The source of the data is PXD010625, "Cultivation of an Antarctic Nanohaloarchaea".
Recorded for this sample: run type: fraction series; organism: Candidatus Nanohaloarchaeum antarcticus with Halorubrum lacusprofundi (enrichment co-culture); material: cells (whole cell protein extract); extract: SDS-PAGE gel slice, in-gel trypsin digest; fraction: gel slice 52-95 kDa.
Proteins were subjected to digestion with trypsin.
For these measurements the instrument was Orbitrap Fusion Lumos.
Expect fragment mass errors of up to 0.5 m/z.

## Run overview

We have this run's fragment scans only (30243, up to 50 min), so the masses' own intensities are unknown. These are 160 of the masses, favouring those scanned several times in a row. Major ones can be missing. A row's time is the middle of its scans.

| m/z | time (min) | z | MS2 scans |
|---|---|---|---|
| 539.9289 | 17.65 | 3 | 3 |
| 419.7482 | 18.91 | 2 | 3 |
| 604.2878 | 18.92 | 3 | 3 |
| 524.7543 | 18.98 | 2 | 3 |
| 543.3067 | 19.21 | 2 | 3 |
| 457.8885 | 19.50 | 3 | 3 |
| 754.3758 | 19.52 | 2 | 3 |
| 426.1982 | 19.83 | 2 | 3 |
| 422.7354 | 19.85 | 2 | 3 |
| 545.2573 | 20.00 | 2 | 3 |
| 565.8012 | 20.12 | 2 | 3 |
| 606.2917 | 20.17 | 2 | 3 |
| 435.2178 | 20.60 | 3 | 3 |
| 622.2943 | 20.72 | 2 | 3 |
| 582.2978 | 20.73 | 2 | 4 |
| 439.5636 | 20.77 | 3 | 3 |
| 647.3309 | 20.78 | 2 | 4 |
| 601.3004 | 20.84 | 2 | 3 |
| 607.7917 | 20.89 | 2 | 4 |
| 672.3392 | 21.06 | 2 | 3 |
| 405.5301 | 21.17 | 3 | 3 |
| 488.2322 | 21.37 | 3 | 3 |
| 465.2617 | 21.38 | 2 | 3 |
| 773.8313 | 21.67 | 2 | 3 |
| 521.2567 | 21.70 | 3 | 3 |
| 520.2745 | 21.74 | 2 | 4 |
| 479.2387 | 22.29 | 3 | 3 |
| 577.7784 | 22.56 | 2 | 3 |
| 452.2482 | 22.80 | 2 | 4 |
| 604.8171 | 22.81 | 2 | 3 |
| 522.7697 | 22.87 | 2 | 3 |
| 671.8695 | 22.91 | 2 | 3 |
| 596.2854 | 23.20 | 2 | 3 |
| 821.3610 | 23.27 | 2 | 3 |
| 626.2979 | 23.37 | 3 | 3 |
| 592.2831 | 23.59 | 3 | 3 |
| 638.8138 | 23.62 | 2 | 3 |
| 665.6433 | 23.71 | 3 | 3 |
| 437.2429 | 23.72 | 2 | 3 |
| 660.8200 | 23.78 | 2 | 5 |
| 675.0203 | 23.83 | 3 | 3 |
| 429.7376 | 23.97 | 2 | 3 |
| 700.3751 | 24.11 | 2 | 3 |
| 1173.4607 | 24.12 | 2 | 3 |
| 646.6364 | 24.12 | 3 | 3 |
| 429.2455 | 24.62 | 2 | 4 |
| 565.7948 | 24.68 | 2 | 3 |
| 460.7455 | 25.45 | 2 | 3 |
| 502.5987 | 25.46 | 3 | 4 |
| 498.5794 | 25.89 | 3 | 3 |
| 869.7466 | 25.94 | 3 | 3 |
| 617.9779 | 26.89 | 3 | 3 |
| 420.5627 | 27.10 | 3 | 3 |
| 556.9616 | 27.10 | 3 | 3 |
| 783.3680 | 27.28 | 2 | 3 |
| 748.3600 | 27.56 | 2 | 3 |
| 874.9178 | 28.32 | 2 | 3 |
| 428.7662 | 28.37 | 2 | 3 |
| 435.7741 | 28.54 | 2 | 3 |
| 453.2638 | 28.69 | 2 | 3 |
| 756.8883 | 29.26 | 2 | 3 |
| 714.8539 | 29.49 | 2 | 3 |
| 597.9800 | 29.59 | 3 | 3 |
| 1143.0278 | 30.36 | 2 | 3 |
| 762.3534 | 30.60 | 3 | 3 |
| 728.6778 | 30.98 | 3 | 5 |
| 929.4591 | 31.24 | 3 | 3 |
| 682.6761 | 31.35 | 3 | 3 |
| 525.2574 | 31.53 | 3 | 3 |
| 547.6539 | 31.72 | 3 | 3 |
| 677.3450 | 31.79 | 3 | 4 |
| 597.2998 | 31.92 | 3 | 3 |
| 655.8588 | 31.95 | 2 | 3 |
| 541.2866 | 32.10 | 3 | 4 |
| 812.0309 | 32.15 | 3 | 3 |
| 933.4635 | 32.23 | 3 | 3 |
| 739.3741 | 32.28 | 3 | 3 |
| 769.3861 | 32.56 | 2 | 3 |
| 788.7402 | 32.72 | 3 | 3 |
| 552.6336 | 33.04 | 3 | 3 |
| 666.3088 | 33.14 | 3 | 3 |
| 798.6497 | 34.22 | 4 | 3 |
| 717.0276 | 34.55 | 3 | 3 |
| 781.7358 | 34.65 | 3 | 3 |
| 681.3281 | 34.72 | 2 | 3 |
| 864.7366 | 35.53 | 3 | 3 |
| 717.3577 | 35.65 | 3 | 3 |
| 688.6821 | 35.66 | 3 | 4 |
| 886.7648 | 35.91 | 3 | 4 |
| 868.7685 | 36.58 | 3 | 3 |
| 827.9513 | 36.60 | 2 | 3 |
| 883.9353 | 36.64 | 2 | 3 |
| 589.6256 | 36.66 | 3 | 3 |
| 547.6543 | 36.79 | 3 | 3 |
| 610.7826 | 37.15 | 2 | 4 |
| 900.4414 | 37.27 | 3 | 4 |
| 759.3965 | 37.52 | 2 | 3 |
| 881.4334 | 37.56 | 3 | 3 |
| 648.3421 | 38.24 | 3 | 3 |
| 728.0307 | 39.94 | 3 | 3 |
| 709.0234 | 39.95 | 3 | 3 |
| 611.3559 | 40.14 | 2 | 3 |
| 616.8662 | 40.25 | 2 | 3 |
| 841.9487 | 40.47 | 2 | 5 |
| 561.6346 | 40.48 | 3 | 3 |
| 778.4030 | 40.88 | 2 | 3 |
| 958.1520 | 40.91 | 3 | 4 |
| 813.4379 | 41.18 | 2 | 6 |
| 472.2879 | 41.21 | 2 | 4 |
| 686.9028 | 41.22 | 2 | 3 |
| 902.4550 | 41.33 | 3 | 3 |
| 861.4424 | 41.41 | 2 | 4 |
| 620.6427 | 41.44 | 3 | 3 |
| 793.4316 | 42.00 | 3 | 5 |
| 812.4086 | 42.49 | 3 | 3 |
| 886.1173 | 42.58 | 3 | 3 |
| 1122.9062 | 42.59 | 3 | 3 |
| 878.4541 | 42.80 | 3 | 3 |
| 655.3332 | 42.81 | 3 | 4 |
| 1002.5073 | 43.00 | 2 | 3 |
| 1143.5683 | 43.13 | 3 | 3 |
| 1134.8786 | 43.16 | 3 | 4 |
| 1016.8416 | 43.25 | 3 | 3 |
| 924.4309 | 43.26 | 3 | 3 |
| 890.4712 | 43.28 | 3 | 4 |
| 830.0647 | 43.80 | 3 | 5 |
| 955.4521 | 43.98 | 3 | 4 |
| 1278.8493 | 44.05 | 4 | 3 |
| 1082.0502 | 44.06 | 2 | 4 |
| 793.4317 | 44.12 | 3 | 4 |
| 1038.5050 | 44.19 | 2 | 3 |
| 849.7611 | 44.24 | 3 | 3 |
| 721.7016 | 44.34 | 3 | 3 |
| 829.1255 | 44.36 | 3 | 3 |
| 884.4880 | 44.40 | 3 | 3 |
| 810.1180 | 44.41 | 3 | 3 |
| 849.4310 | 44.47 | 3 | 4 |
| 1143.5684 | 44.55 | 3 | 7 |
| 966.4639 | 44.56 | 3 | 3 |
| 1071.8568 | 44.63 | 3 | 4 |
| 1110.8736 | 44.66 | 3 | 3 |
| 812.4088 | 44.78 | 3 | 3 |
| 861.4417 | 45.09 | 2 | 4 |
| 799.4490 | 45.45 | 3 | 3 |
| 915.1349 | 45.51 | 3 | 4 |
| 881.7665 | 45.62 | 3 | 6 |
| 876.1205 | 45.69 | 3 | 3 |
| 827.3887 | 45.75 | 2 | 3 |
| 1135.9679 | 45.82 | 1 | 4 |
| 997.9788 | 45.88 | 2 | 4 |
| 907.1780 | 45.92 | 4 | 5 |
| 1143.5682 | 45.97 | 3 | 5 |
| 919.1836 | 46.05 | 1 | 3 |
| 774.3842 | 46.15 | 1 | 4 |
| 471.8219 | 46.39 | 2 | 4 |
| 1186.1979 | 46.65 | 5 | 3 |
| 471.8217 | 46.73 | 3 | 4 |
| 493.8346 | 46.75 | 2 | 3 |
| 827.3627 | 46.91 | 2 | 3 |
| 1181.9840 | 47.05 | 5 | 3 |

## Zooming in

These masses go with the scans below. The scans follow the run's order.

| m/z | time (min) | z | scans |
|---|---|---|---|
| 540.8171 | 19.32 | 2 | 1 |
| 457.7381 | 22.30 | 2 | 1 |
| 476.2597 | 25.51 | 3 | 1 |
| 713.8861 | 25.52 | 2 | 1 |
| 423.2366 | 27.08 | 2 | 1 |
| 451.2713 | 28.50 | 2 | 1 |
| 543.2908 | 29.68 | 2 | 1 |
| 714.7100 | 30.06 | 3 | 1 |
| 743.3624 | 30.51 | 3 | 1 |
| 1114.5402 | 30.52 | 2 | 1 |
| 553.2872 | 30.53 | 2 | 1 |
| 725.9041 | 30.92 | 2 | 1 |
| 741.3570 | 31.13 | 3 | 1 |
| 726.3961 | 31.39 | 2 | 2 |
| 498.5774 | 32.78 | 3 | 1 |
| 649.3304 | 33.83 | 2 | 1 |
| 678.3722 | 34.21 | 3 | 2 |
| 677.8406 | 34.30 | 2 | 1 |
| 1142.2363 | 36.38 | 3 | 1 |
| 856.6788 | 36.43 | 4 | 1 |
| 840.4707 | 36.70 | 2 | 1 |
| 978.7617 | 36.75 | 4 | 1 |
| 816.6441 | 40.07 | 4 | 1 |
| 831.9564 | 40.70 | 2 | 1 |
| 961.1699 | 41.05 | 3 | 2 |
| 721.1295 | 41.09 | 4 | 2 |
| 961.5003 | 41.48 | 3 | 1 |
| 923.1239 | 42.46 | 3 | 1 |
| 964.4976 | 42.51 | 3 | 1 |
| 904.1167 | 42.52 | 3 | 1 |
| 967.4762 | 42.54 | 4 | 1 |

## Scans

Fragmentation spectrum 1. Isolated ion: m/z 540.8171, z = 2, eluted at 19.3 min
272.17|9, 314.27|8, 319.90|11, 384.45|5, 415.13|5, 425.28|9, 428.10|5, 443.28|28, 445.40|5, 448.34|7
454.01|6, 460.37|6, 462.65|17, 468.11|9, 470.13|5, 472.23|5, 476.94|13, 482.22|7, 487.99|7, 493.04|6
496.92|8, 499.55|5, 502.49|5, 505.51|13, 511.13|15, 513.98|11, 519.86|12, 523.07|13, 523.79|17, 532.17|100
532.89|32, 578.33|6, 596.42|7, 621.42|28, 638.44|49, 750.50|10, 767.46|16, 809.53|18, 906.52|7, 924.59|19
Assigned peaks:
- 272.17: y2 +PR
- 638.44: y5 +PLR
- 319.90: y5²⁺
- 767.46: y6 +E
- 384.45: y6²⁺
- 448.34: y7²⁺ +K
- 476.94: y8²⁺ +G
- 505.51: y9²⁺ +G
- 314.27: b4
- 443.28: b5 +E
- 809.53: b8 +PLR
- 906.52: b9 +P
- 621.42: y5-NH3
- 750.50: y6-NH3
- 425.28: b5-H2O
- 532.17: precursor-H2O²⁺
Likeliest peptide: AGGKEPLRPR
Assignment confidence: 99%
Alternative assignments: none close

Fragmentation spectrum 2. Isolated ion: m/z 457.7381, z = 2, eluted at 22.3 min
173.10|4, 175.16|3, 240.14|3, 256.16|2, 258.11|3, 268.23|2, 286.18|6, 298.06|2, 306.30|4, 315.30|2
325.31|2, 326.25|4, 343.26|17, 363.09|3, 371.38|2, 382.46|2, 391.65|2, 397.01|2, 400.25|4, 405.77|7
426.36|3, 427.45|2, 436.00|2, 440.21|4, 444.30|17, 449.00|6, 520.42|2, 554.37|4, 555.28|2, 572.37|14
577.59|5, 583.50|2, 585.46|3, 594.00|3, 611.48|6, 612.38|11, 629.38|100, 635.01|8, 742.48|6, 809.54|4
Assigned peaks:
- 175.16: y1 +R
- 343.26: y3 +PA
- 444.30: y4 +T
- 572.37: y5 +Q
- 629.38: y6 +G
- 742.48: y7 +L
- 400.25: y8²⁺ +G
- 173.10: b2 +DG
- 286.18: b3 +L
- 326.25: y3-NH3
- 426.36: y4-H2O
- 612.38: y6-NH3
- 268.23: b3-H2O
- 258.11: a3
Likeliest peptide: DGLGQTPAR
Assignment confidence: 99%
Alternative assignments: none close

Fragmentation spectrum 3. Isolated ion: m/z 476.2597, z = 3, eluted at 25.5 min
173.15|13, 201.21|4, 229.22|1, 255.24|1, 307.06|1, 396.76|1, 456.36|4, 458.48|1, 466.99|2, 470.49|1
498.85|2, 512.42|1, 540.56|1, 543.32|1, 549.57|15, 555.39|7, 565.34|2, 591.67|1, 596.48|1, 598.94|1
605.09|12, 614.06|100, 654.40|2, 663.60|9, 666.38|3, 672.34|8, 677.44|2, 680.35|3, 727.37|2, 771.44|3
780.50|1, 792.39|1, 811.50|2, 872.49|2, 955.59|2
Assigned peaks:
- 456.36: y4
- 555.39: y5 +V
- 498.85: y9²⁺
- 549.57: y10²⁺ +T
- 614.06: y11²⁺ +E
- 663.60: y12²⁺ +V
- 201.21: b2 +TV
- 872.49: b8
- 605.09: y11-H2O²⁺
- 173.15: a2
Likeliest peptide: TVETIRGDVPSPR
Assignment confidence: 99%
Alternative assignments: none close

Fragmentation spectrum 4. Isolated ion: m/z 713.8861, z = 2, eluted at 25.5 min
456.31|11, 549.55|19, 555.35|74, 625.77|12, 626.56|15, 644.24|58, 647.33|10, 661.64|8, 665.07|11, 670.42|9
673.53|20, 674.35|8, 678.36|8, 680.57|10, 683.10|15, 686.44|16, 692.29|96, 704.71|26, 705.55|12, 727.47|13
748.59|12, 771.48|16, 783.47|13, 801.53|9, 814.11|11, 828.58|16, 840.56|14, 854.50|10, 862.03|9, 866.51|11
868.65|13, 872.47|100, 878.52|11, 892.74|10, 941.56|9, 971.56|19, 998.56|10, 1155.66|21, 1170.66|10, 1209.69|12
The same neutral mass as scan 3, at another charge and at about the same time. The peaks in common include that scan's b8, y4, y5 and y10²⁺.
Assigned peaks:
- 456.31: y4
- 555.35: y5 +V
- 670.42: y6 +D
- 727.47: y7 +G
- 549.55: y10²⁺ +TIR
- 872.47: b8
- 971.56: b9 +V
- 1155.66: b11 +PS
- 866.51: y8-NH3
- 1209.69: y11-NH3
- 854.50: b8-H2O
Likeliest peptide: TVETIRGDVPSPR
Assignment confidence: 99%
Alternative assignments: none close

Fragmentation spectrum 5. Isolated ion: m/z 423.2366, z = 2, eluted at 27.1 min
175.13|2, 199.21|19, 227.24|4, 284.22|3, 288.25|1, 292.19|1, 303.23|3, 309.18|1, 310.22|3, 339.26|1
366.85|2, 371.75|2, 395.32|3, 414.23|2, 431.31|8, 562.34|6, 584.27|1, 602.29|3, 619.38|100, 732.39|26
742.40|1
Assigned peaks:
- 175.13: y1 +R
- 303.23: y3 +GA
- 431.31: y4 +Q
- 562.34: y5 +M
- 619.38: y6 +G
- 310.22: y6²⁺
- 732.39: y7 +L
- 227.24: b2 +LL
- 284.22: b3 +G
- 602.29: y6-NH3
- 199.21: a2
Likeliest peptide: LLGMQGAR
Assignment confidence: 99%
Alternative assignments: none close

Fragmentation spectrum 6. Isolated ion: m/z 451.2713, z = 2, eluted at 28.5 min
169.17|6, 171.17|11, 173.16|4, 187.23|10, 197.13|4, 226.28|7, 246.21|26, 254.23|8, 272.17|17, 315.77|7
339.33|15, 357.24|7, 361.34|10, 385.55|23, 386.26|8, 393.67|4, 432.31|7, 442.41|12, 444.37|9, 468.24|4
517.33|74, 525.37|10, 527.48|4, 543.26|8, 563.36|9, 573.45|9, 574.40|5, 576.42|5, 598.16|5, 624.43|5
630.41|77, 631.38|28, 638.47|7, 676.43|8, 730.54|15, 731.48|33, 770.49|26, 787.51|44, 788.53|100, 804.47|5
Assigned peaks:
- 246.21: y2 +VK
- 361.34: y3 +D
- 517.33: y5 +GV
- 630.41: y6 +I
- 315.77: y6²⁺
- 731.48: y7 +T
- 788.53: y8 +G
- 171.17: b2 +LG
- 272.17: b3 +T
- 770.49: y8-H2O
- 254.23: b3-H2O
- 638.47: b7-H2O
- 631.38: y6+i
Likeliest peptide: LGTIGVDVK
Assignment confidence: 99%
Alternative assignments: none close

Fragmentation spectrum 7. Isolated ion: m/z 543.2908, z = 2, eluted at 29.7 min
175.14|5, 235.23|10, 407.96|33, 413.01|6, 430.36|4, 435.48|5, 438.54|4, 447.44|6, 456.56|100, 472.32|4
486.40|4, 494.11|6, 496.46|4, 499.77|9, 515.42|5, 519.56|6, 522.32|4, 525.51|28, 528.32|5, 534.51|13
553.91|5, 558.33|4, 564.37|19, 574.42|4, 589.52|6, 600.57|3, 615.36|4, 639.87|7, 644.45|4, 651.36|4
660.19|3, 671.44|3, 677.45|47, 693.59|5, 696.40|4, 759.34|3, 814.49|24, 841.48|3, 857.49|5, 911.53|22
Assigned peaks:
- 564.37: y4
- 677.45: y5 +L
- 814.49: y6 +H
- 407.96: y6²⁺
- 499.77: y8²⁺ +SP
- 522.32: b5
- 651.36: b6 +E
- 456.56: y7²⁺ or b8²⁺
- 911.53: y7 or b8
- 534.51: precursor-H2O²⁺
Likeliest peptide: SSPHLEIFR
Assignment confidence: 99%
Alternative assignments: none close

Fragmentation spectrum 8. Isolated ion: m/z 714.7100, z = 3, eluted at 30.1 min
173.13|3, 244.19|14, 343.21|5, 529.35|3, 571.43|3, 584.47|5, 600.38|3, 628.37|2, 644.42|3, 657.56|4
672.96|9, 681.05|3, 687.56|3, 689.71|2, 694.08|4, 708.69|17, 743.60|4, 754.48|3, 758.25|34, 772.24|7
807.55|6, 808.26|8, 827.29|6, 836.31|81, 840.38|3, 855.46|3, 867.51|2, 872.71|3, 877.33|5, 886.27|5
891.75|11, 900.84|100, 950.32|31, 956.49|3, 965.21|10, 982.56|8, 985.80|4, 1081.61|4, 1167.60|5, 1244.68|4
Assigned peaks:
- 687.56: y6
- 644.42: y11²⁺
- 672.96: y12²⁺ +G
- 758.25: y14²⁺ +VA
- 807.55: y15²⁺ +V
- 836.31: y16²⁺ +G
- 900.84: y17²⁺ +E
- 950.32: y18²⁺ +V
- 985.80: y19²⁺ +A
- 657.56: y19³⁺
- 173.13: b2 +DG
- 244.19: b3 +A
- 343.21: b4 +V
- 529.35: b6 +EG
- 628.37: b7 +V
- 855.46: b10 +VAG
- 891.75: y17-H2O²⁺
Likeliest peptide: DGAVEGVVAGSVREEAIRAEK
Assignment confidence: 99%
Alternative assignments: none close

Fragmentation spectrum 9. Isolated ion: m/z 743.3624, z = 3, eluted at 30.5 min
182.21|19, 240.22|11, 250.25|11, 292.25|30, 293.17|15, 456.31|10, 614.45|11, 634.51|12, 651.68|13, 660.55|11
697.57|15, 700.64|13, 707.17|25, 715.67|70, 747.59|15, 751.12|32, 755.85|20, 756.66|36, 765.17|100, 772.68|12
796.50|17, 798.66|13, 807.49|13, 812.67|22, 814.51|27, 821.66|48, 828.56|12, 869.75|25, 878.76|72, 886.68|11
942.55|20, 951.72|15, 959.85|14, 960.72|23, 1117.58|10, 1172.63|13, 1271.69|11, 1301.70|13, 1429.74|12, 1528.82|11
Assigned peaks:
- 182.21: y1 +Y
- 772.68: y12²⁺
- 250.25: b4²⁺
- 614.45: b5 +D
- 814.51: b7 +AE
- 942.55: b8 +K
- 1172.63: b10 +TE
- 1301.70: b11 +E
- 651.68: b11²⁺
- 1429.74: b12 +Q
- 715.67: b12²⁺
- 1528.82: b13 +V
- 765.17: b13²⁺
- 821.66: b14²⁺ +I
- 878.76: b15²⁺ +N
- 292.25: y2-H2O
- 456.31: y3-NH3
- 240.22: b2-H2O
- 796.50: b7-H2O
- 812.67: b14-H2O²⁺
- 869.75: b15-H2O²⁺
Likeliest peptide: EKLQDAEKTEEQVINYQY
Assignment confidence: 99%
Alternative assignments: none close

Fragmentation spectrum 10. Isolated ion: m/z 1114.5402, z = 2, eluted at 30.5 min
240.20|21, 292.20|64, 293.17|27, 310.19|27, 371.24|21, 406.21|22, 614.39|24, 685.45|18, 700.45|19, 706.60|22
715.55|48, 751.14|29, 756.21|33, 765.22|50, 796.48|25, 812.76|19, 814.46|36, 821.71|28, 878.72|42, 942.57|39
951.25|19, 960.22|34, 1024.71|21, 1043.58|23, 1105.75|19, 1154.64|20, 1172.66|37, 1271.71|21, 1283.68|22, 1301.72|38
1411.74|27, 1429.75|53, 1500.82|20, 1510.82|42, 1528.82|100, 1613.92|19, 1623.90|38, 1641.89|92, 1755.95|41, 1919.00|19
Same neutral mass as scan 9, at another charge and at about the same time. Recurring here: that scan's b10, b11, b12, b12²⁺, b13, b13²⁺, b14²⁺ and b15²⁺.
Assigned peaks:
- 310.19: y2 +QY
- 700.45: y5 +INY
- 371.24: b3 +EKL
- 614.39: b5 +QD
- 685.45: b6 +A
- 814.46: b7 +E
- 942.57: b8 +K
- 1043.58: b9 +T
- 1172.66: b10 +E
- 1301.72: b11 +E
- 1429.75: b12 +Q
- 715.55: b12²⁺
- 1528.82: b13 +V
- 765.22: b13²⁺
- 1641.89: b14 +I
- 821.71: b14²⁺
- 1755.95: b15 +N
- 878.72: b15²⁺
- 1919.00: b16 +Y
- 960.22: b16²⁺
- 292.20: y2-H2O
- 240.20: b2-H2O
- 796.48: b7-H2O
- 1154.64: b10-H2O
- 1283.68: b11-H2O
- 1411.74: b12-H2O
- 1510.82: b13-H2O
- 1623.90: b14-H2O
- 1500.82: a13
- 1613.92: a14
- 1105.75: precursor-H2O²⁺
Likeliest peptide: EKLQDAEKTEEQVINYQY
Assignment confidence: 99%
Alternative assignments: none close

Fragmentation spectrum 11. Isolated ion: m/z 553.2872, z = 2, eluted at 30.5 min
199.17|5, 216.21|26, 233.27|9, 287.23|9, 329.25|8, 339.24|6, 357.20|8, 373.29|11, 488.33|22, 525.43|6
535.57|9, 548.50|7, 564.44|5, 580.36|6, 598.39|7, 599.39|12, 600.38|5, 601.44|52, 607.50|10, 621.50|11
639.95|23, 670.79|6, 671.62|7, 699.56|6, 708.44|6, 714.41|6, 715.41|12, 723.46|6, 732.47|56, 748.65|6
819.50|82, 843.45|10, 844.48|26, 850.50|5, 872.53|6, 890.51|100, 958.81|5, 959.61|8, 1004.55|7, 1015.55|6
Assigned peaks:
- 373.29: y3 +VVR
- 488.33: y4 +D
- 601.44: y5 +L
- 732.47: y6 +M
- 819.50: y7 +S
- 890.51: y8 +A
- 1004.55: y9 +N
- 216.21: b2 +TN
- 287.23: b3 +A
- 714.41: y6-H2O
- 872.53: y8-H2O
- 199.17: b2-NH3
- 357.20: b4-NH3
- 715.41: b7-H2O or y6-NH3
Likeliest peptide: TNASMLDVVR
Assignment confidence: 99%
Alternative assignments: none close

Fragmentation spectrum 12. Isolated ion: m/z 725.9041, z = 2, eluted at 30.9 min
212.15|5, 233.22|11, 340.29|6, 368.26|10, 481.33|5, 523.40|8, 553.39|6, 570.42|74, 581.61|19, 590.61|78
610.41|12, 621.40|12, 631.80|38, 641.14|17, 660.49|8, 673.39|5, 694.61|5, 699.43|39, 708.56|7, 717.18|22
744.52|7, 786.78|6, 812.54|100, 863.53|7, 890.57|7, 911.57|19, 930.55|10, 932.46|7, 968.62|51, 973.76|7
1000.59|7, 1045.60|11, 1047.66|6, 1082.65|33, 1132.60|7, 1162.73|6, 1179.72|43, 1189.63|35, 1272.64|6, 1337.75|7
Assigned peaks:
- 570.42: y5
- 699.43: y6 +E
- 812.54: y7 +L
- 911.57: y8 +V
- 968.62: y9 +G
- 1082.65: y10 +N
- 1179.72: y11 +P
- 590.61: y11²⁺
- 641.14: y12²⁺ +T
- 1337.75: y13 +G
- 553.39: y5-NH3
- 1162.73: y11-NH3
- 581.61: y11-H2O²⁺
- 660.49: y13-H2O²⁺
- 523.40: b6-NH3
- 621.40: b7-H2O
- 863.53: b9-H2O
- 717.18: precursor-H2O²⁺
Likeliest peptide: IGTPNGVLEPGQLR
Assignment confidence: 99%
Alternative assignments: none close

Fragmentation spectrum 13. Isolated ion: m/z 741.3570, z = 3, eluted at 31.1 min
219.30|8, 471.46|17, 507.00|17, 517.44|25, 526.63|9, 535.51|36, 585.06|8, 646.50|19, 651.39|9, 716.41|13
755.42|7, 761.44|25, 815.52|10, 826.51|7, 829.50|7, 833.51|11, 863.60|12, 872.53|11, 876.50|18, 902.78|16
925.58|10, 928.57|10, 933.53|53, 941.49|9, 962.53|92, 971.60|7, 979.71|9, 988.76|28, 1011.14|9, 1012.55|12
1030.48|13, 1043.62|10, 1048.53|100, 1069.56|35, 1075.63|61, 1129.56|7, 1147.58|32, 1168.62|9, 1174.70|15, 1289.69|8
Assigned peaks:
- 517.44: y5
- 646.50: y6 +E
- 761.44: y7 +D
- 876.50: y8 +D
- 933.53: y9 +G
- 1048.53: y10 +D
- 1147.58: y11 +V
- 988.76: y18²⁺
- 833.51: b7
- 962.53: b8 +E
- 1075.63: b9 +I
- 1174.70: b10 +V
- 1289.69: b11 +D
- 1030.48: y10-H2O
- 1129.56: y11-H2O
- 979.71: y18-H2O²⁺
- 716.41: b6-H2O
- 815.52: b7-H2O
- 219.30: a2
Likeliest peptide: FVDDRTVEIVDGDDEGATLR
Assignment confidence: 99%
Alternative assignments: none close

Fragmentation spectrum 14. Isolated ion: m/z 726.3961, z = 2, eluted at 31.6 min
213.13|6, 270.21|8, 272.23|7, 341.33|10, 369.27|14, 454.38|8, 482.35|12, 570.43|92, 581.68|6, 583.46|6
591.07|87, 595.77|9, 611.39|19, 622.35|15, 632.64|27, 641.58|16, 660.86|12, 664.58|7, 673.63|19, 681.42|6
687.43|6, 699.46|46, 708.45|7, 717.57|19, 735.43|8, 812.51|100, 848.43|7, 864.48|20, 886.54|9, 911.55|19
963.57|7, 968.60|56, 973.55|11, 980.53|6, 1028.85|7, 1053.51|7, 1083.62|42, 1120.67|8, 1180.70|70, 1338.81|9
Relative to scan 12, the neutral mass is about 0.98 Da heavier. Recurring here: scan 12's y5, y6, y7, y8, y9, y11²⁺ and y12²⁺.
Assigned peaks:
- 570.43: y5
- 699.46: y6 +E
- 812.51: y7 +L
- 911.55: y8 +V
- 968.60: y9 +G
- 1083.62: y10 +N[+0.9840]
- 1180.70: y11 +P
- 591.07: y11²⁺
- 641.58: y12²⁺ +T
- 1338.81: y13 +G
- 272.23: b3 +IGT
- 369.27: b4 +P
- 270.21: y2-H2O
- 681.42: y6-H2O
- 632.64: y12-H2O²⁺
- 660.86: y13-H2O²⁺
- 622.35: b7-H2O
- 735.43: b8-H2O
- 864.48: b9-H2O
- 341.33: a4
- 717.57: precursor-H2O²⁺
Likeliest peptide: IGTPN[+0.9840]GVLEPGQLR
Assignment confidence: 99%
Alternative assignments: none close

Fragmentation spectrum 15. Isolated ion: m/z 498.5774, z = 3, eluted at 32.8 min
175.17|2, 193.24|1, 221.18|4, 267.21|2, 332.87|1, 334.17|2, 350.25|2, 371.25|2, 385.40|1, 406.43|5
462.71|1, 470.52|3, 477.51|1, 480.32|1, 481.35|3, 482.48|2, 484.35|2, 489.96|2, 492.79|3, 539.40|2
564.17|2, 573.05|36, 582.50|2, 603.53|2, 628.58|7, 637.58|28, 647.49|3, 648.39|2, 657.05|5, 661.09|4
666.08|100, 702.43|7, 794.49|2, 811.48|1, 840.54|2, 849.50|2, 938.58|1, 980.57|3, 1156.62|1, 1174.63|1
Assigned peaks:
- 811.48: y6
- 406.43: y6²⁺
- 573.05: y9²⁺ +FGE
- 637.58: y10²⁺ +E
- 666.08: y11²⁺ +G
- 221.18: b2 +YG
- 350.25: b3 +E
- 582.50: b10²⁺
- 647.49: y5-NH3
- 794.49: y6-NH3
- 980.57: y8-NH3
- 657.05: y11-H2O²⁺
- 492.79: precursor-H2O³⁺
- 648.39: y5-NH3+i
Likeliest peptide: YGEFGEFYIGRR
Assignment confidence: 99%
Alternative assignments: none close

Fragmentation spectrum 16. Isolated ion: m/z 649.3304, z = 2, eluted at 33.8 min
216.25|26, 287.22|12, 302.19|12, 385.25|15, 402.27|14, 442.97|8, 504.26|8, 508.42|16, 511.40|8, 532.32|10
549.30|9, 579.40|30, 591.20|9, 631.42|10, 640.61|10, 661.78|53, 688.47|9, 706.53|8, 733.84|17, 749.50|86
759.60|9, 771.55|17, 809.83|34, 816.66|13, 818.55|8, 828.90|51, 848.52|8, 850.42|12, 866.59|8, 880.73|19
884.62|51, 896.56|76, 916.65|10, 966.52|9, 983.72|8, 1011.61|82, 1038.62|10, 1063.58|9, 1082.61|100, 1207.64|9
Assigned peaks:
- 508.42: y4
- 579.40: y5 +A
- 749.50: y7 +VA
- 896.56: y8 +F
- 1011.61: y9 +D
- 1082.61: y10 +A
- 216.25: b2 +TN
- 287.22: b3 +A
- 402.27: b4 +D
- 549.30: b5 +F
- 385.25: b4-NH3
- 532.32: b5-NH3
- 631.42: b6-NH3
- 640.61: precursor-H2O²⁺
Likeliest peptide: TNADFVAASFVR
Assignment confidence: 99%
Alternative assignments: none close

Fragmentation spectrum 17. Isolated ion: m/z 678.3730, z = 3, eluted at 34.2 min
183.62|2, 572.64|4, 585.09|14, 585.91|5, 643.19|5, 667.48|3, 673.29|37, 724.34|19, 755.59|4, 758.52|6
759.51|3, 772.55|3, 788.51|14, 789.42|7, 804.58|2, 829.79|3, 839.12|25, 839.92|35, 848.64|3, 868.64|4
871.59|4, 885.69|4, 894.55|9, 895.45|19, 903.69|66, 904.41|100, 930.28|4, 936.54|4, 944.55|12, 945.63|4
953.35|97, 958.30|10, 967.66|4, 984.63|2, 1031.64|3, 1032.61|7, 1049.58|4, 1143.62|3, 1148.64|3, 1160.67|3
Assigned peaks:
- 572.64: y5
- 772.55: y7 +AE
- 885.69: y8 +L
- 984.63: y9 +V
- 585.09: y11²⁺ +AI
- 724.34: y13²⁺ +YD
- 788.51: y14²⁺ +E
- 839.12: y15²⁺ +T
- 903.69: y16²⁺ +E
- 953.35: y17²⁺ +V
- 936.54: b8
- 1049.58: b9 +I
- 1148.64: b10 +V
- 930.28: b17²⁺
- 755.59: y7-NH3
- 868.64: y8-NH3
- 967.66: y9-NH3
- 894.55: y16-H2O²⁺
- 1031.64: b9-H2O
- 1032.61: b9-NH3
Likeliest peptide: KVETEYDAIVLAEAGLRR
Assignment confidence: 99%
Alternative assignments: none close

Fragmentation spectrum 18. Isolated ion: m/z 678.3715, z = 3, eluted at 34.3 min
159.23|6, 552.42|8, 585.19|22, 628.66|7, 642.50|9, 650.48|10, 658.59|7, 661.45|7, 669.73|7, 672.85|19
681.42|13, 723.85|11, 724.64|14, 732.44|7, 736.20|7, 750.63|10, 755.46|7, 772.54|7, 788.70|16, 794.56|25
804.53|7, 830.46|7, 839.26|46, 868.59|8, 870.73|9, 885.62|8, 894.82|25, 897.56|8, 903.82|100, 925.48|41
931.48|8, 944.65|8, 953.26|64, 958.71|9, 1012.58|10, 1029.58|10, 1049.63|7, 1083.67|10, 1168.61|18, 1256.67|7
The same precursor as scan 17 and at about the same time. Shared peaks include that scan's y7, y8, y11²⁺, y13²⁺, y14²⁺, y15²⁺, y16²⁺ and y17²⁺.
Assigned peaks:
- 772.54: y7
- 885.62: y8 +L
- 1168.61: y11 +AIV
- 585.19: y11²⁺
- 642.50: y12²⁺ +D
- 723.85: y13²⁺ +Y
- 788.70: y14²⁺ +E
- 839.26: y15²⁺ +T
- 903.82: y16²⁺ +E
- 953.26: y17²⁺ +V
- 750.63: b6
- 1049.63: b9 +DAI
- 755.46: y7-NH3
- 868.59: y8-NH3
- 894.82: y16-H2O²⁺
- 732.44: b6-H2O
- 672.85: precursor-H2O³⁺
Likeliest peptide: KVETEYDAIVLAEAGLRR
Assignment confidence: 99%
Alternative assignments: none close

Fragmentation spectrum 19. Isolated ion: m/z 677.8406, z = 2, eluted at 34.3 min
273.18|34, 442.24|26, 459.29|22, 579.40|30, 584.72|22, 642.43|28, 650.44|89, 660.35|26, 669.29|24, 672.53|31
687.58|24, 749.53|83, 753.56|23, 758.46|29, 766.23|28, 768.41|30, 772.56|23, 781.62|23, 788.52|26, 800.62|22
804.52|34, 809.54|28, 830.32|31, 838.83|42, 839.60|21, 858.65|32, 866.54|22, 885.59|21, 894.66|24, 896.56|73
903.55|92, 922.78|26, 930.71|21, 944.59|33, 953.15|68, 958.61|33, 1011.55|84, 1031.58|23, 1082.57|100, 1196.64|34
Assigned peaks:
- 579.40: y5
- 650.44: y6 +A
- 749.53: y7 +V
- 896.56: y8 +F
- 1011.55: y9 +D
- 1082.57: y10 +A
- 1196.64: y11 +N
- 273.18: b2 +[+57.0215]-TN
- 459.29: b4 +AD
- 442.24: b4-NH3
- 758.46: b7-H2O
Likeliest peptide: [+57.0215]-TNADFVAASFVR
Assignment confidence: 30%
Alternative assignments: none close

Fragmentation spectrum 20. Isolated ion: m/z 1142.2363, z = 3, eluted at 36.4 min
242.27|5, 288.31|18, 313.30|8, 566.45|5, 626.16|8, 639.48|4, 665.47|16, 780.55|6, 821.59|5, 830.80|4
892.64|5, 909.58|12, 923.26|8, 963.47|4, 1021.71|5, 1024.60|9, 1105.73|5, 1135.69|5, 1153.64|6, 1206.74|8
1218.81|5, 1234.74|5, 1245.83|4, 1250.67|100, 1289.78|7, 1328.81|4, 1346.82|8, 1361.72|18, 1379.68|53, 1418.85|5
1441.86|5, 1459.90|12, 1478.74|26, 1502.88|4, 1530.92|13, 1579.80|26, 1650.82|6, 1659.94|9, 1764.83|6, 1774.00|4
Assigned peaks:
- 288.31: y2 +IR
- 566.45: y4 +YD
- 665.47: y5 +V
- 780.55: y6 +D
- 909.58: y7 +E
- 1024.60: y8 +D
- 1153.64: y9 +E
- 1250.67: y10 +P
- 626.16: y10²⁺
- 1379.68: y11 +E
- 1478.74: y12 +V
- 1579.80: y13 +T
- 1650.82: y14 +A
- 1764.83: y15 +N
- 242.27: b2 +LQ
- 313.30: b3 +A
- 639.48: b7
- 1245.83: b13
- 1346.82: b14 +T
- 1459.90: b15 +L
- 1530.92: b16 +A
- 1659.94: b17 +E
- 830.80: b17²⁺
- 1774.00: b18 +N
- 923.26: b19²⁺ +A
- 1361.72: y11-H2O
- 1328.81: b14-H2O
- 1441.86: b15-H2O
- 821.59: b17-H2O²⁺
Likeliest peptide: LQALGGVPHASLTTLAENATVEPEDEDVYDIR picked at isotope +1
Assignment confidence: 99%
Alternative assignments: none close

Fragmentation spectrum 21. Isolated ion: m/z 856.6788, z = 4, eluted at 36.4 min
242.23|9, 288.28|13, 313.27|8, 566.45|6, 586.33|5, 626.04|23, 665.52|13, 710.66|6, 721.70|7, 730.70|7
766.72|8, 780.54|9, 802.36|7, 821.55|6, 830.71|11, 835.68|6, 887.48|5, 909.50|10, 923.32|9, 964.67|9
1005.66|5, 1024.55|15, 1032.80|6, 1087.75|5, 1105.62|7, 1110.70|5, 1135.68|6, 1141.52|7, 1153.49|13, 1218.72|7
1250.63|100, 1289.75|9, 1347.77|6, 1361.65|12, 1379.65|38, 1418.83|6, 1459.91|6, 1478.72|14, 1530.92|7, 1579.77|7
Assigned peaks:
- 288.28: y2 +IR
- 566.45: y4 +YD
- 665.52: y5 +V
- 780.54: y6 +D
- 909.50: y7 +E
- 1024.55: y8 +D
- 1153.49: y9 +E
- 1250.63: y10 +P
- 626.04: y10²⁺
- 1379.65: y11 +E
- 1478.72: y12 +V
- 1579.77: y13 +T
- 242.23: b2 +LQ
- 313.27: b3 +A
- 1459.91: b15
- 730.70: b15²⁺
- 1530.92: b16 +A
- 830.71: b17²⁺ +E
- 887.48: b18²⁺ +N
- 923.32: b19²⁺ +A
- 1087.75: b22²⁺ +TVE
- 1361.65: y11-H2O
- 821.55: b17-H2O²⁺
- 964.67: b20-H2O²⁺
Likeliest peptide: LQALGGVPHASLTTLAENATVEPEDEDVYDIR
Assignment confidence: 99%
Alternative assignments: none close

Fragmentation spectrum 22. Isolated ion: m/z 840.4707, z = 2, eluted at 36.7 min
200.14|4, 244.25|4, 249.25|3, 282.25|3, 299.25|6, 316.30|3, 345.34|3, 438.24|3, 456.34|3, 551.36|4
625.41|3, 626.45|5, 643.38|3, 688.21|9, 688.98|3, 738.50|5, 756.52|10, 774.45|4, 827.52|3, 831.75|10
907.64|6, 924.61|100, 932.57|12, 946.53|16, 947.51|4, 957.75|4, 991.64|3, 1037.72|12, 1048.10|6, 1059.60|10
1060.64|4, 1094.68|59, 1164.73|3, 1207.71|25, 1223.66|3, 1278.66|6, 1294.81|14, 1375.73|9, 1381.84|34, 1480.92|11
Assigned peaks:
- 827.52: y7
- 924.61: y8 +P
- 1037.72: y9 +L
- 1094.68: y10 +G
- 1207.71: y11 +L
- 1294.81: y12 +S
- 1381.84: y13 +S
- 1480.92: y14 +V
- 200.14: b2 +QA
- 299.25: b3 +V
- 643.38: b7
- 282.25: b3-NH3
- 456.34: b5-NH3
- 625.41: b7-H2O
- 626.45: b7-NH3
- 756.52: y6 or b8
- 831.75: precursor-H2O²⁺
Likeliest peptide: QAVSSLGLPAPIELER
Assignment confidence: 99%
Alternative assignments: none close

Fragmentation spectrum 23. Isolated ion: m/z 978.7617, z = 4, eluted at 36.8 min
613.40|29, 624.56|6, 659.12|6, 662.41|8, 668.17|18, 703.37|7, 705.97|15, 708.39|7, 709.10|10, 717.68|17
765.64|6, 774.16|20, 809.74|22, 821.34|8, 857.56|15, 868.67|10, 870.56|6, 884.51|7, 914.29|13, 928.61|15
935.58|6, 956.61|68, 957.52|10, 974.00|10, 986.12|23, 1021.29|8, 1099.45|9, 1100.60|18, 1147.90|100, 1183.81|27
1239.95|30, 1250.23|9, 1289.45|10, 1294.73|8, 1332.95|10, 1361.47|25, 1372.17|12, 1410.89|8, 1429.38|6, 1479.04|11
Assigned peaks:
- 870.56: y8
- 1410.89: y13
- 705.97: y13²⁺
- 914.29: y17²⁺
- 1021.29: y19²⁺ +VD
- 1099.45: y21²⁺ +GV
- 1147.90: y22²⁺ +P
- 765.64: y22³⁺
- 1239.95: y24²⁺ +LA
- 1289.45: y25²⁺ +V
- 1332.95: y26²⁺ +S
- 1361.47: y27²⁺ +G
- 1100.60: y32³⁺
- 613.40: b5
- 857.56: b7 +PF
- 956.61: b8 +V
- 668.17: b12²⁺
- 717.68: b13²⁺ +V
- 774.16: b14²⁺ +L
- 809.74: b15²⁺ +A
- 928.61: a8
- 957.52: b8+i
Likeliest peptide: RVEIDPFVPHGSVLAPGVVDADDDIRVGDEVVIEGPK picked at isotope +1
Assignment confidence: 90%
Alternative assignments: none close

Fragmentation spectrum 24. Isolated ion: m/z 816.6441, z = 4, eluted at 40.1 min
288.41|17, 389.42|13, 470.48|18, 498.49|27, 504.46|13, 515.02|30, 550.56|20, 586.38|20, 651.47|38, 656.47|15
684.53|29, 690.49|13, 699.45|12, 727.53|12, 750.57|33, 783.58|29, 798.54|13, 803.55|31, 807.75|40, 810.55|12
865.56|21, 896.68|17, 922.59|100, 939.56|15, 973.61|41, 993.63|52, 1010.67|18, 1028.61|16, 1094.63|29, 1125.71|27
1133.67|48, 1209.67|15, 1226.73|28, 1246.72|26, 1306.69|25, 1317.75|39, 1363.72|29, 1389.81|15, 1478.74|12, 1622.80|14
Assigned peaks:
- 288.41: y2 +IR
- 389.42: y3 +T
- 504.46: y4 +D
- 651.47: y5 +F
- 750.57: y6 +V
- 865.56: y7 +D
- 922.59: y8 +G
- 993.63: y9 +A
- 1094.63: y10 +T
- 1209.67: y11 +D
- 1306.69: y12 +P
- 1363.72: y13 +G
- 1478.74: y14 +D
- 783.58: y15²⁺ +S
- 1622.80: y16 +G
- 656.47: b7
- 727.53: b8 +A
- 1028.61: b11 +TEA
- 515.02: b11²⁺
- 550.56: b12²⁺ +A
- 810.55: b9-H2O
- 939.56: b10-H2O
- 1010.67: b11-H2O
- 699.45: a8
Likeliest peptide: VEATALAATEAAAAGELTGSDGPDTAGDVFDTIR
Assignment confidence: 99%
Alternative assignments: none close

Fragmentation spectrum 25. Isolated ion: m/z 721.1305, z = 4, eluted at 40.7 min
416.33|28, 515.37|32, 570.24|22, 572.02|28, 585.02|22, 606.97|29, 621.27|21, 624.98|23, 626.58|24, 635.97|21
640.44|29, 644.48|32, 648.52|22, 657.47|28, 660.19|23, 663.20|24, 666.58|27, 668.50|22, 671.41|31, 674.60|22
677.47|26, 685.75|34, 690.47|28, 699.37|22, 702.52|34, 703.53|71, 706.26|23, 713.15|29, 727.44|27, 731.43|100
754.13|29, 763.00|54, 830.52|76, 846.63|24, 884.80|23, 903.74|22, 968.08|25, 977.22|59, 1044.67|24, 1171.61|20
Assigned peaks:
- 416.33: y4
- 515.37: y5 +V
- 644.48: y6 +E
- 731.43: y7 +S
- 830.52: y8 +V
- 1044.67: y10 +DV
- 648.52: y19³⁺
- 1171.61: y24²⁺
- 727.44: b16²⁺
- 763.00: b17²⁺ +A
- 977.22: b21²⁺
- 754.13: b17-H2O²⁺
- 968.08: b21-H2O²⁺
- 668.50: a8
Likeliest peptide: ALANGLGVATAGRDDAAIAEDVVSEVAAVR
Assignment confidence: 90%
Alternative assignments: none close

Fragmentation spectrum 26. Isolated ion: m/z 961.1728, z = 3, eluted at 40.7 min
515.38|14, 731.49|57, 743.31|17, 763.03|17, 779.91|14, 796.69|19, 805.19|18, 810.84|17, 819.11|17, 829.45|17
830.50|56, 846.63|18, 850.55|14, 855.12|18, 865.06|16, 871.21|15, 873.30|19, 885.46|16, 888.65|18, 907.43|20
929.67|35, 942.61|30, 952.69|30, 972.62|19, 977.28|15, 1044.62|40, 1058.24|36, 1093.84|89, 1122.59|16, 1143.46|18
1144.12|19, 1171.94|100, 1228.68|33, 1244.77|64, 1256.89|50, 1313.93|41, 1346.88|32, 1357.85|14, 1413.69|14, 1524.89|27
The same neutral mass as scan 25, at another charge and at about the same time. The peaks in common include scan 25's b17²⁺, b21²⁺, y5, y7, y8, y10 and y24²⁺.
Assigned peaks:
- 515.38: y5
- 731.49: y7 +SE
- 830.50: y8 +V
- 929.67: y9 +V
- 1044.62: y10 +D
- 1244.77: y12 +AE
- 1357.85: y13 +I
- 1058.24: y21²⁺
- 1093.84: y22²⁺ +A
- 1143.46: y23²⁺ +V
- 1171.94: y24²⁺ +G
- 1256.89: y26²⁺ +GL
- 1313.93: y27²⁺ +N
- 1524.89: b17
- 763.03: b17²⁺
- 855.12: b19²⁺ +IA
- 977.28: b21²⁺ +ED
- 850.55: b10-H2O
Likeliest peptide: ALANGLGVATAGRDDAAIAEDVVSEVAAVR
Assignment confidence: 99%
Alternative assignments: none close

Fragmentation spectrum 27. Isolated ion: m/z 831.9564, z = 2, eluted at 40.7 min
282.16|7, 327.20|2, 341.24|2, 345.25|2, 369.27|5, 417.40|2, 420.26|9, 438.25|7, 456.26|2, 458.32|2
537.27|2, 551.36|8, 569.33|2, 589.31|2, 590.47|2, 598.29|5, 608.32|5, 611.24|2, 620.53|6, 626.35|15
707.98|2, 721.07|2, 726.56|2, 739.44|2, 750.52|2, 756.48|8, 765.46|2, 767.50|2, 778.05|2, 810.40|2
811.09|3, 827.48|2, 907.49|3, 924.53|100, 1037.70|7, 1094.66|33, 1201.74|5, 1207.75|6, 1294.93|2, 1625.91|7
Against scan 22, this peptide measures about 17.03 Da lighter. Shared peaks include scan 22's y7, y8, y9, y10 and y11. Shifted by that mass: that scan's b3 to 282.16, b7 to 626.35.
Assigned peaks:
- 756.48: y6
- 827.48: y7 +A
- 924.53: y8 +P
- 1037.70: y9 +L
- 1094.66: y10 +G
- 1207.75: y11 +L
- 282.16: b3 +[-17.0265]-QAV
- 369.27: b4 +S
- 456.26: b5 +S
- 569.33: b6 +L
- 626.35: b7 +G
- 810.40: y7-NH3
- 438.25: b5-H2O
- 551.36: b6-H2O
- 608.32: b7-H2O
- 341.24: a4
- 598.29: a7
Likeliest peptide: [-17.0265]-QAVSSLGLPAPIELER
Assignment confidence: 99%
Alternative assignments: none close

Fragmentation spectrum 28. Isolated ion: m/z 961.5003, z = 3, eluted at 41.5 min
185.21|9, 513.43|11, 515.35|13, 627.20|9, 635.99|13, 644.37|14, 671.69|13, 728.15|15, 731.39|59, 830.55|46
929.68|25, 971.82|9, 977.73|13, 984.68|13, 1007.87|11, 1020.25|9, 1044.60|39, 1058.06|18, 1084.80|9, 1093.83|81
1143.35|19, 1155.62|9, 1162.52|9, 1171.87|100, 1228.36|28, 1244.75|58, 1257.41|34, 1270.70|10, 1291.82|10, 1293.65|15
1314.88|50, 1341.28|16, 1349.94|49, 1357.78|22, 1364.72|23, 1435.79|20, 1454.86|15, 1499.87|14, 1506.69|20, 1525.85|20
Relative to scan 26, this peptide measures about 0.98 Da heavier. Shared peaks include that scan's y9, y10, y12, y13, y21²⁺, y22²⁺, y23²⁺ and y24²⁺.
Assigned peaks:
- 515.35: y5
- 644.37: y6 +E
- 731.39: y7 +S
- 830.55: y8 +V
- 929.68: y9 +V
- 1044.60: y10 +D
- 1244.75: y12 +AE
- 1357.78: y13 +I
- 1499.87: y15 +AA
- 971.82: y19²⁺
- 1007.87: y20²⁺ +A
- 1058.06: y21²⁺ +T
- 1093.83: y22²⁺ +A
- 1143.35: y23²⁺ +V
- 1171.87: y24²⁺ +G
- 1228.36: y25²⁺ +L
- 1349.94: y28²⁺ +AN[+0.9840]G
- 185.21: b2 +AL
- 1454.86: b16
- 728.15: b16²⁺
- 1525.85: b17 +A
- 977.73: b21²⁺
- 1155.62: y11-H2O
- 1084.80: y22-H2O²⁺
- 513.43: a6
Likeliest peptide: ALAN[+0.9840]GLGVATAGRDDAAIAEDVVSEVAAVR
Assignment confidence: 70%
Alternative assignments: none close

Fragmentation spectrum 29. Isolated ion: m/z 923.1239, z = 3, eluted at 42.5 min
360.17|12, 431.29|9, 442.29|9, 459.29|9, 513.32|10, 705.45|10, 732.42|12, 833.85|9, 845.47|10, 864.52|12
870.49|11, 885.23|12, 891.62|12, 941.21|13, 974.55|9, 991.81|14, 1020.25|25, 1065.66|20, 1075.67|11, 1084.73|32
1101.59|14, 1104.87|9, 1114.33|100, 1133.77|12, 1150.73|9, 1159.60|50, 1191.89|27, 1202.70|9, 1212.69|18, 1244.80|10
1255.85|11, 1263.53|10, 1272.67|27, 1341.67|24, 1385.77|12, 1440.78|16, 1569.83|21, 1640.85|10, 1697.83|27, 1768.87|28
Assigned peaks:
- 1212.69: y10
- 1341.67: y11 +E
- 1440.78: y12 +V
- 1569.83: y13 +E
- 1640.85: y14 +A
- 1697.83: y15 +G
- 1768.87: y16 +A
- 885.23: y16²⁺
- 1114.33: y20²⁺
- 1263.53: y24²⁺
- 442.29: b5
- 513.32: a6
- 1065.66: y9 or y19²⁺
Likeliest peptide: LEAAGVPFDVAGAEVEFAEAFRAD[+57.0215]TK
Assignment confidence: 35%
Alternative assignments: LEAAGVPFDVAGAEVEFAE[+57.0215]AFRADTK (confidence 30%)

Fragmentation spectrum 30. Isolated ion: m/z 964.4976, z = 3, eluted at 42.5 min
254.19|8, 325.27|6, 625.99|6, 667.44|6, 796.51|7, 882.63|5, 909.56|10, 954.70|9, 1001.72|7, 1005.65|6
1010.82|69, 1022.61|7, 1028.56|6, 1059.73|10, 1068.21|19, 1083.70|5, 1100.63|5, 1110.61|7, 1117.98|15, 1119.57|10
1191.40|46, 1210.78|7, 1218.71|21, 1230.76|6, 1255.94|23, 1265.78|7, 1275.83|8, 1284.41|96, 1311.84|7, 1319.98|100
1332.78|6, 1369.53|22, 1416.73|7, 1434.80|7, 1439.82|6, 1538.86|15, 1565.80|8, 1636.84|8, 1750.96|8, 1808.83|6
Assigned peaks:
- 667.44: y5
- 796.51: y6 +E
- 909.56: y7 +I
- 1022.61: y8 +L
- 1210.78: y10 +ST
- 1311.84: y11 +T
- 1439.82: y13 +GA
- 1538.86: y14 +V
- 1010.82: y18²⁺
- 1068.21: y19²⁺ +D
- 1117.98: y20²⁺ +V
- 1191.40: y21²⁺ +F
- 1255.94: y22²⁺ +E
- 1284.41: y23²⁺ +G
- 1319.98: y24²⁺ +A
- 1369.53: y25²⁺ +V
- 254.19: b3 +GPV
- 325.27: b4 +A
- 1005.65: y8-NH3
- 1636.84: y15-NH3
- 1001.72: y18-H2O²⁺
- 1434.80: b14-H2O
Likeliest peptide: GPVAGEFVDIRPDVGATSTLIEEYLSR
Assignment confidence: 99%
Alternative assignments: none close

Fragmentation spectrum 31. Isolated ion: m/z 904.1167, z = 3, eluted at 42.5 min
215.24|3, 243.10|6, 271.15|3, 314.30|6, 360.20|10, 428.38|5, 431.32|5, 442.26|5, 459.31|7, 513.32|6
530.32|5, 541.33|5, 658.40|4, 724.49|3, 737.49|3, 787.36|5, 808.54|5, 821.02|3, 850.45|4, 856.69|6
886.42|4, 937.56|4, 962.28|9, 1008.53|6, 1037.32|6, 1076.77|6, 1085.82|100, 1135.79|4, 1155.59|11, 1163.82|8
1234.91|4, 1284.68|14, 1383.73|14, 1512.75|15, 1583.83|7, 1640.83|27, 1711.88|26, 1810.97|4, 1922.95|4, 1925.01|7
Assigned peaks:
- 737.49: y6
- 808.54: y7 +A
- 937.56: y8 +E
- 1008.53: y9 +A
- 1155.59: y10 +F
- 1284.68: y11 +E
- 1383.73: y12 +V
- 1512.75: y13 +E
- 1583.83: y14 +A
- 1640.83: y15 +G
- 821.02: y15²⁺
- 1711.88: y16 +A
- 856.69: y16²⁺
- 1810.97: y17 +V
- 1037.32: y19²⁺ +FD
- 1085.82: y20²⁺ +P
- 1163.82: y22²⁺ +GV
- 1234.91: y24²⁺ +AA
- 243.10: b2 +LE
- 314.30: b3 +A
- 442.26: b5 +AG
- 541.33: b6 +V
- 271.15: b6²⁺
- 360.20: y6-H2O²⁺
- 1076.77: y20-H2O²⁺
- 215.24: a2
- 513.32: a6
Likeliest peptide: LEAAGVPFDVAGAEVEFAEAFRADTK
Assignment confidence: 99%
Alternative assignments: none close

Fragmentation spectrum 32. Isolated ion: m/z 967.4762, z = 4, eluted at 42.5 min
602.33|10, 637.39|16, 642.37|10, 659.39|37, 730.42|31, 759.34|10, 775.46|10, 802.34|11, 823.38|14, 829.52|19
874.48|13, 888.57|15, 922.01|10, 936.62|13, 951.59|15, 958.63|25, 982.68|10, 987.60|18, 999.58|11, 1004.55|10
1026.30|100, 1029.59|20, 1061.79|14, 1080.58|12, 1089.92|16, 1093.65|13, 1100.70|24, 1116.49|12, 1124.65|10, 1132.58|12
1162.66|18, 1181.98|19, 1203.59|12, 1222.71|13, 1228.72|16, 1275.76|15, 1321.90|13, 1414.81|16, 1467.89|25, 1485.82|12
Assigned peaks:
- 602.33: y5
- 659.39: y6 +G
- 730.42: y7 +A
- 829.52: y8 +V
- 958.63: y9 +E
- 1029.59: y10 +A
- 1100.70: y11 +A
- 1228.72: y12 +Q
- 1414.81: y13 +W
- 1485.82: y14 +A
- 1026.30: y20²⁺
- 1061.79: y21²⁺ +A
- 775.46: b8
- 888.57: b9 +L
- 987.60: b10 +V
- 642.37: y6-NH3
- 1467.89: y14-H2O
Likeliest peptide: VFAIGDTALVEQGDDDVAPPTAQAAWQAAEVAGENLAR
Assignment confidence: 90%
Alternative assignments: none close

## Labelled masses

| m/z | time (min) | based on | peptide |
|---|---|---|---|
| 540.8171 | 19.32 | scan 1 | AGGKEPLRPR |
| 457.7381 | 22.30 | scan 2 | DGLGQTPAR |
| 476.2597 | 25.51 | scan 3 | TVETIRGDVPSPR |
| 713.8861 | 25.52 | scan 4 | TVETIRGDVPSPR |
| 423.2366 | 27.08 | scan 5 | LLGMQGAR |
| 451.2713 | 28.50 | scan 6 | LGTIGVDVK |
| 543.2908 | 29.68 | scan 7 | SSPHLEIFR |
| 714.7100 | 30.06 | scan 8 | DGAVEGVVAGSVREEAIRAEK |
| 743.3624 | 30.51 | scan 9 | EKLQDAEKTEEQVINYQY |
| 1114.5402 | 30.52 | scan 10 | EKLQDAEKTEEQVINYQY |
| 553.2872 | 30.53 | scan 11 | TNASMLDVVR |
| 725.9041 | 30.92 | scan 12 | IGTPNGVLEPGQLR |
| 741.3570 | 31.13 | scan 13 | FVDDRTVEIVDGDDEGATLR |
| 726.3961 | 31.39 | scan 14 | IGTPN[+0.9840]GVLEPGQLR |
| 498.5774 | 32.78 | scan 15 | YGEFGEFYIGRR |
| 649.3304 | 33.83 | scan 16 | TNADFVAASFVR |
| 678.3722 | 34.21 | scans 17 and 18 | KVETEYDAIVLAEAGLRR |
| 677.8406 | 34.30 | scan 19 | [+57.0215]-TNADFVAASFVR (only a guess) |
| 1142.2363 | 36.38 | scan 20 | LQALGGVPHASLTTLAENATVEPEDEDVYDIR picked at isotope +1 |
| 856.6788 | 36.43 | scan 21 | LQALGGVPHASLTTLAENATVEPEDEDVYDIR |
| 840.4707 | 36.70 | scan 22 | QAVSSLGLPAPIELER |
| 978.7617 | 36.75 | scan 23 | RVEIDPFVPHGSVLAPGVVDADDDIRVGDEVVIEGPK picked at isotope +1 |
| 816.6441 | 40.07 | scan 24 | VEATALAATEAAAAGELTGSDGPDTAGDVFDTIR |
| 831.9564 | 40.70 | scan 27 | [-17.0265]-QAVSSLGLPAPIELER |
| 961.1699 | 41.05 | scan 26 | ALANGLGVATAGRDDAAIAEDVVSEVAAVR |
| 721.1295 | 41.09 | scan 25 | ALANGLGVATAGRDDAAIAEDVVSEVAAVR |
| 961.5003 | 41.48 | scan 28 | ALAN[+0.9840]GLGVATAGRDDAAIAEDVVSEVAAVR (uncertain) |
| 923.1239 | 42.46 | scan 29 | LEAAGVPFDVAGAEVEFAEAFRAD[+57.0215]TK (only a guess) |
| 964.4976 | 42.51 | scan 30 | GPVAGEFVDIRPDVGATSTLIEEYLSR |
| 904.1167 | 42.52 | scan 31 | LEAAGVPFDVAGAEVEFAEAFRADTK |
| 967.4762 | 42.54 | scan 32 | VFAIGDTALVEQGDDDVAPPTAQAAWQAAEVAGENLAR |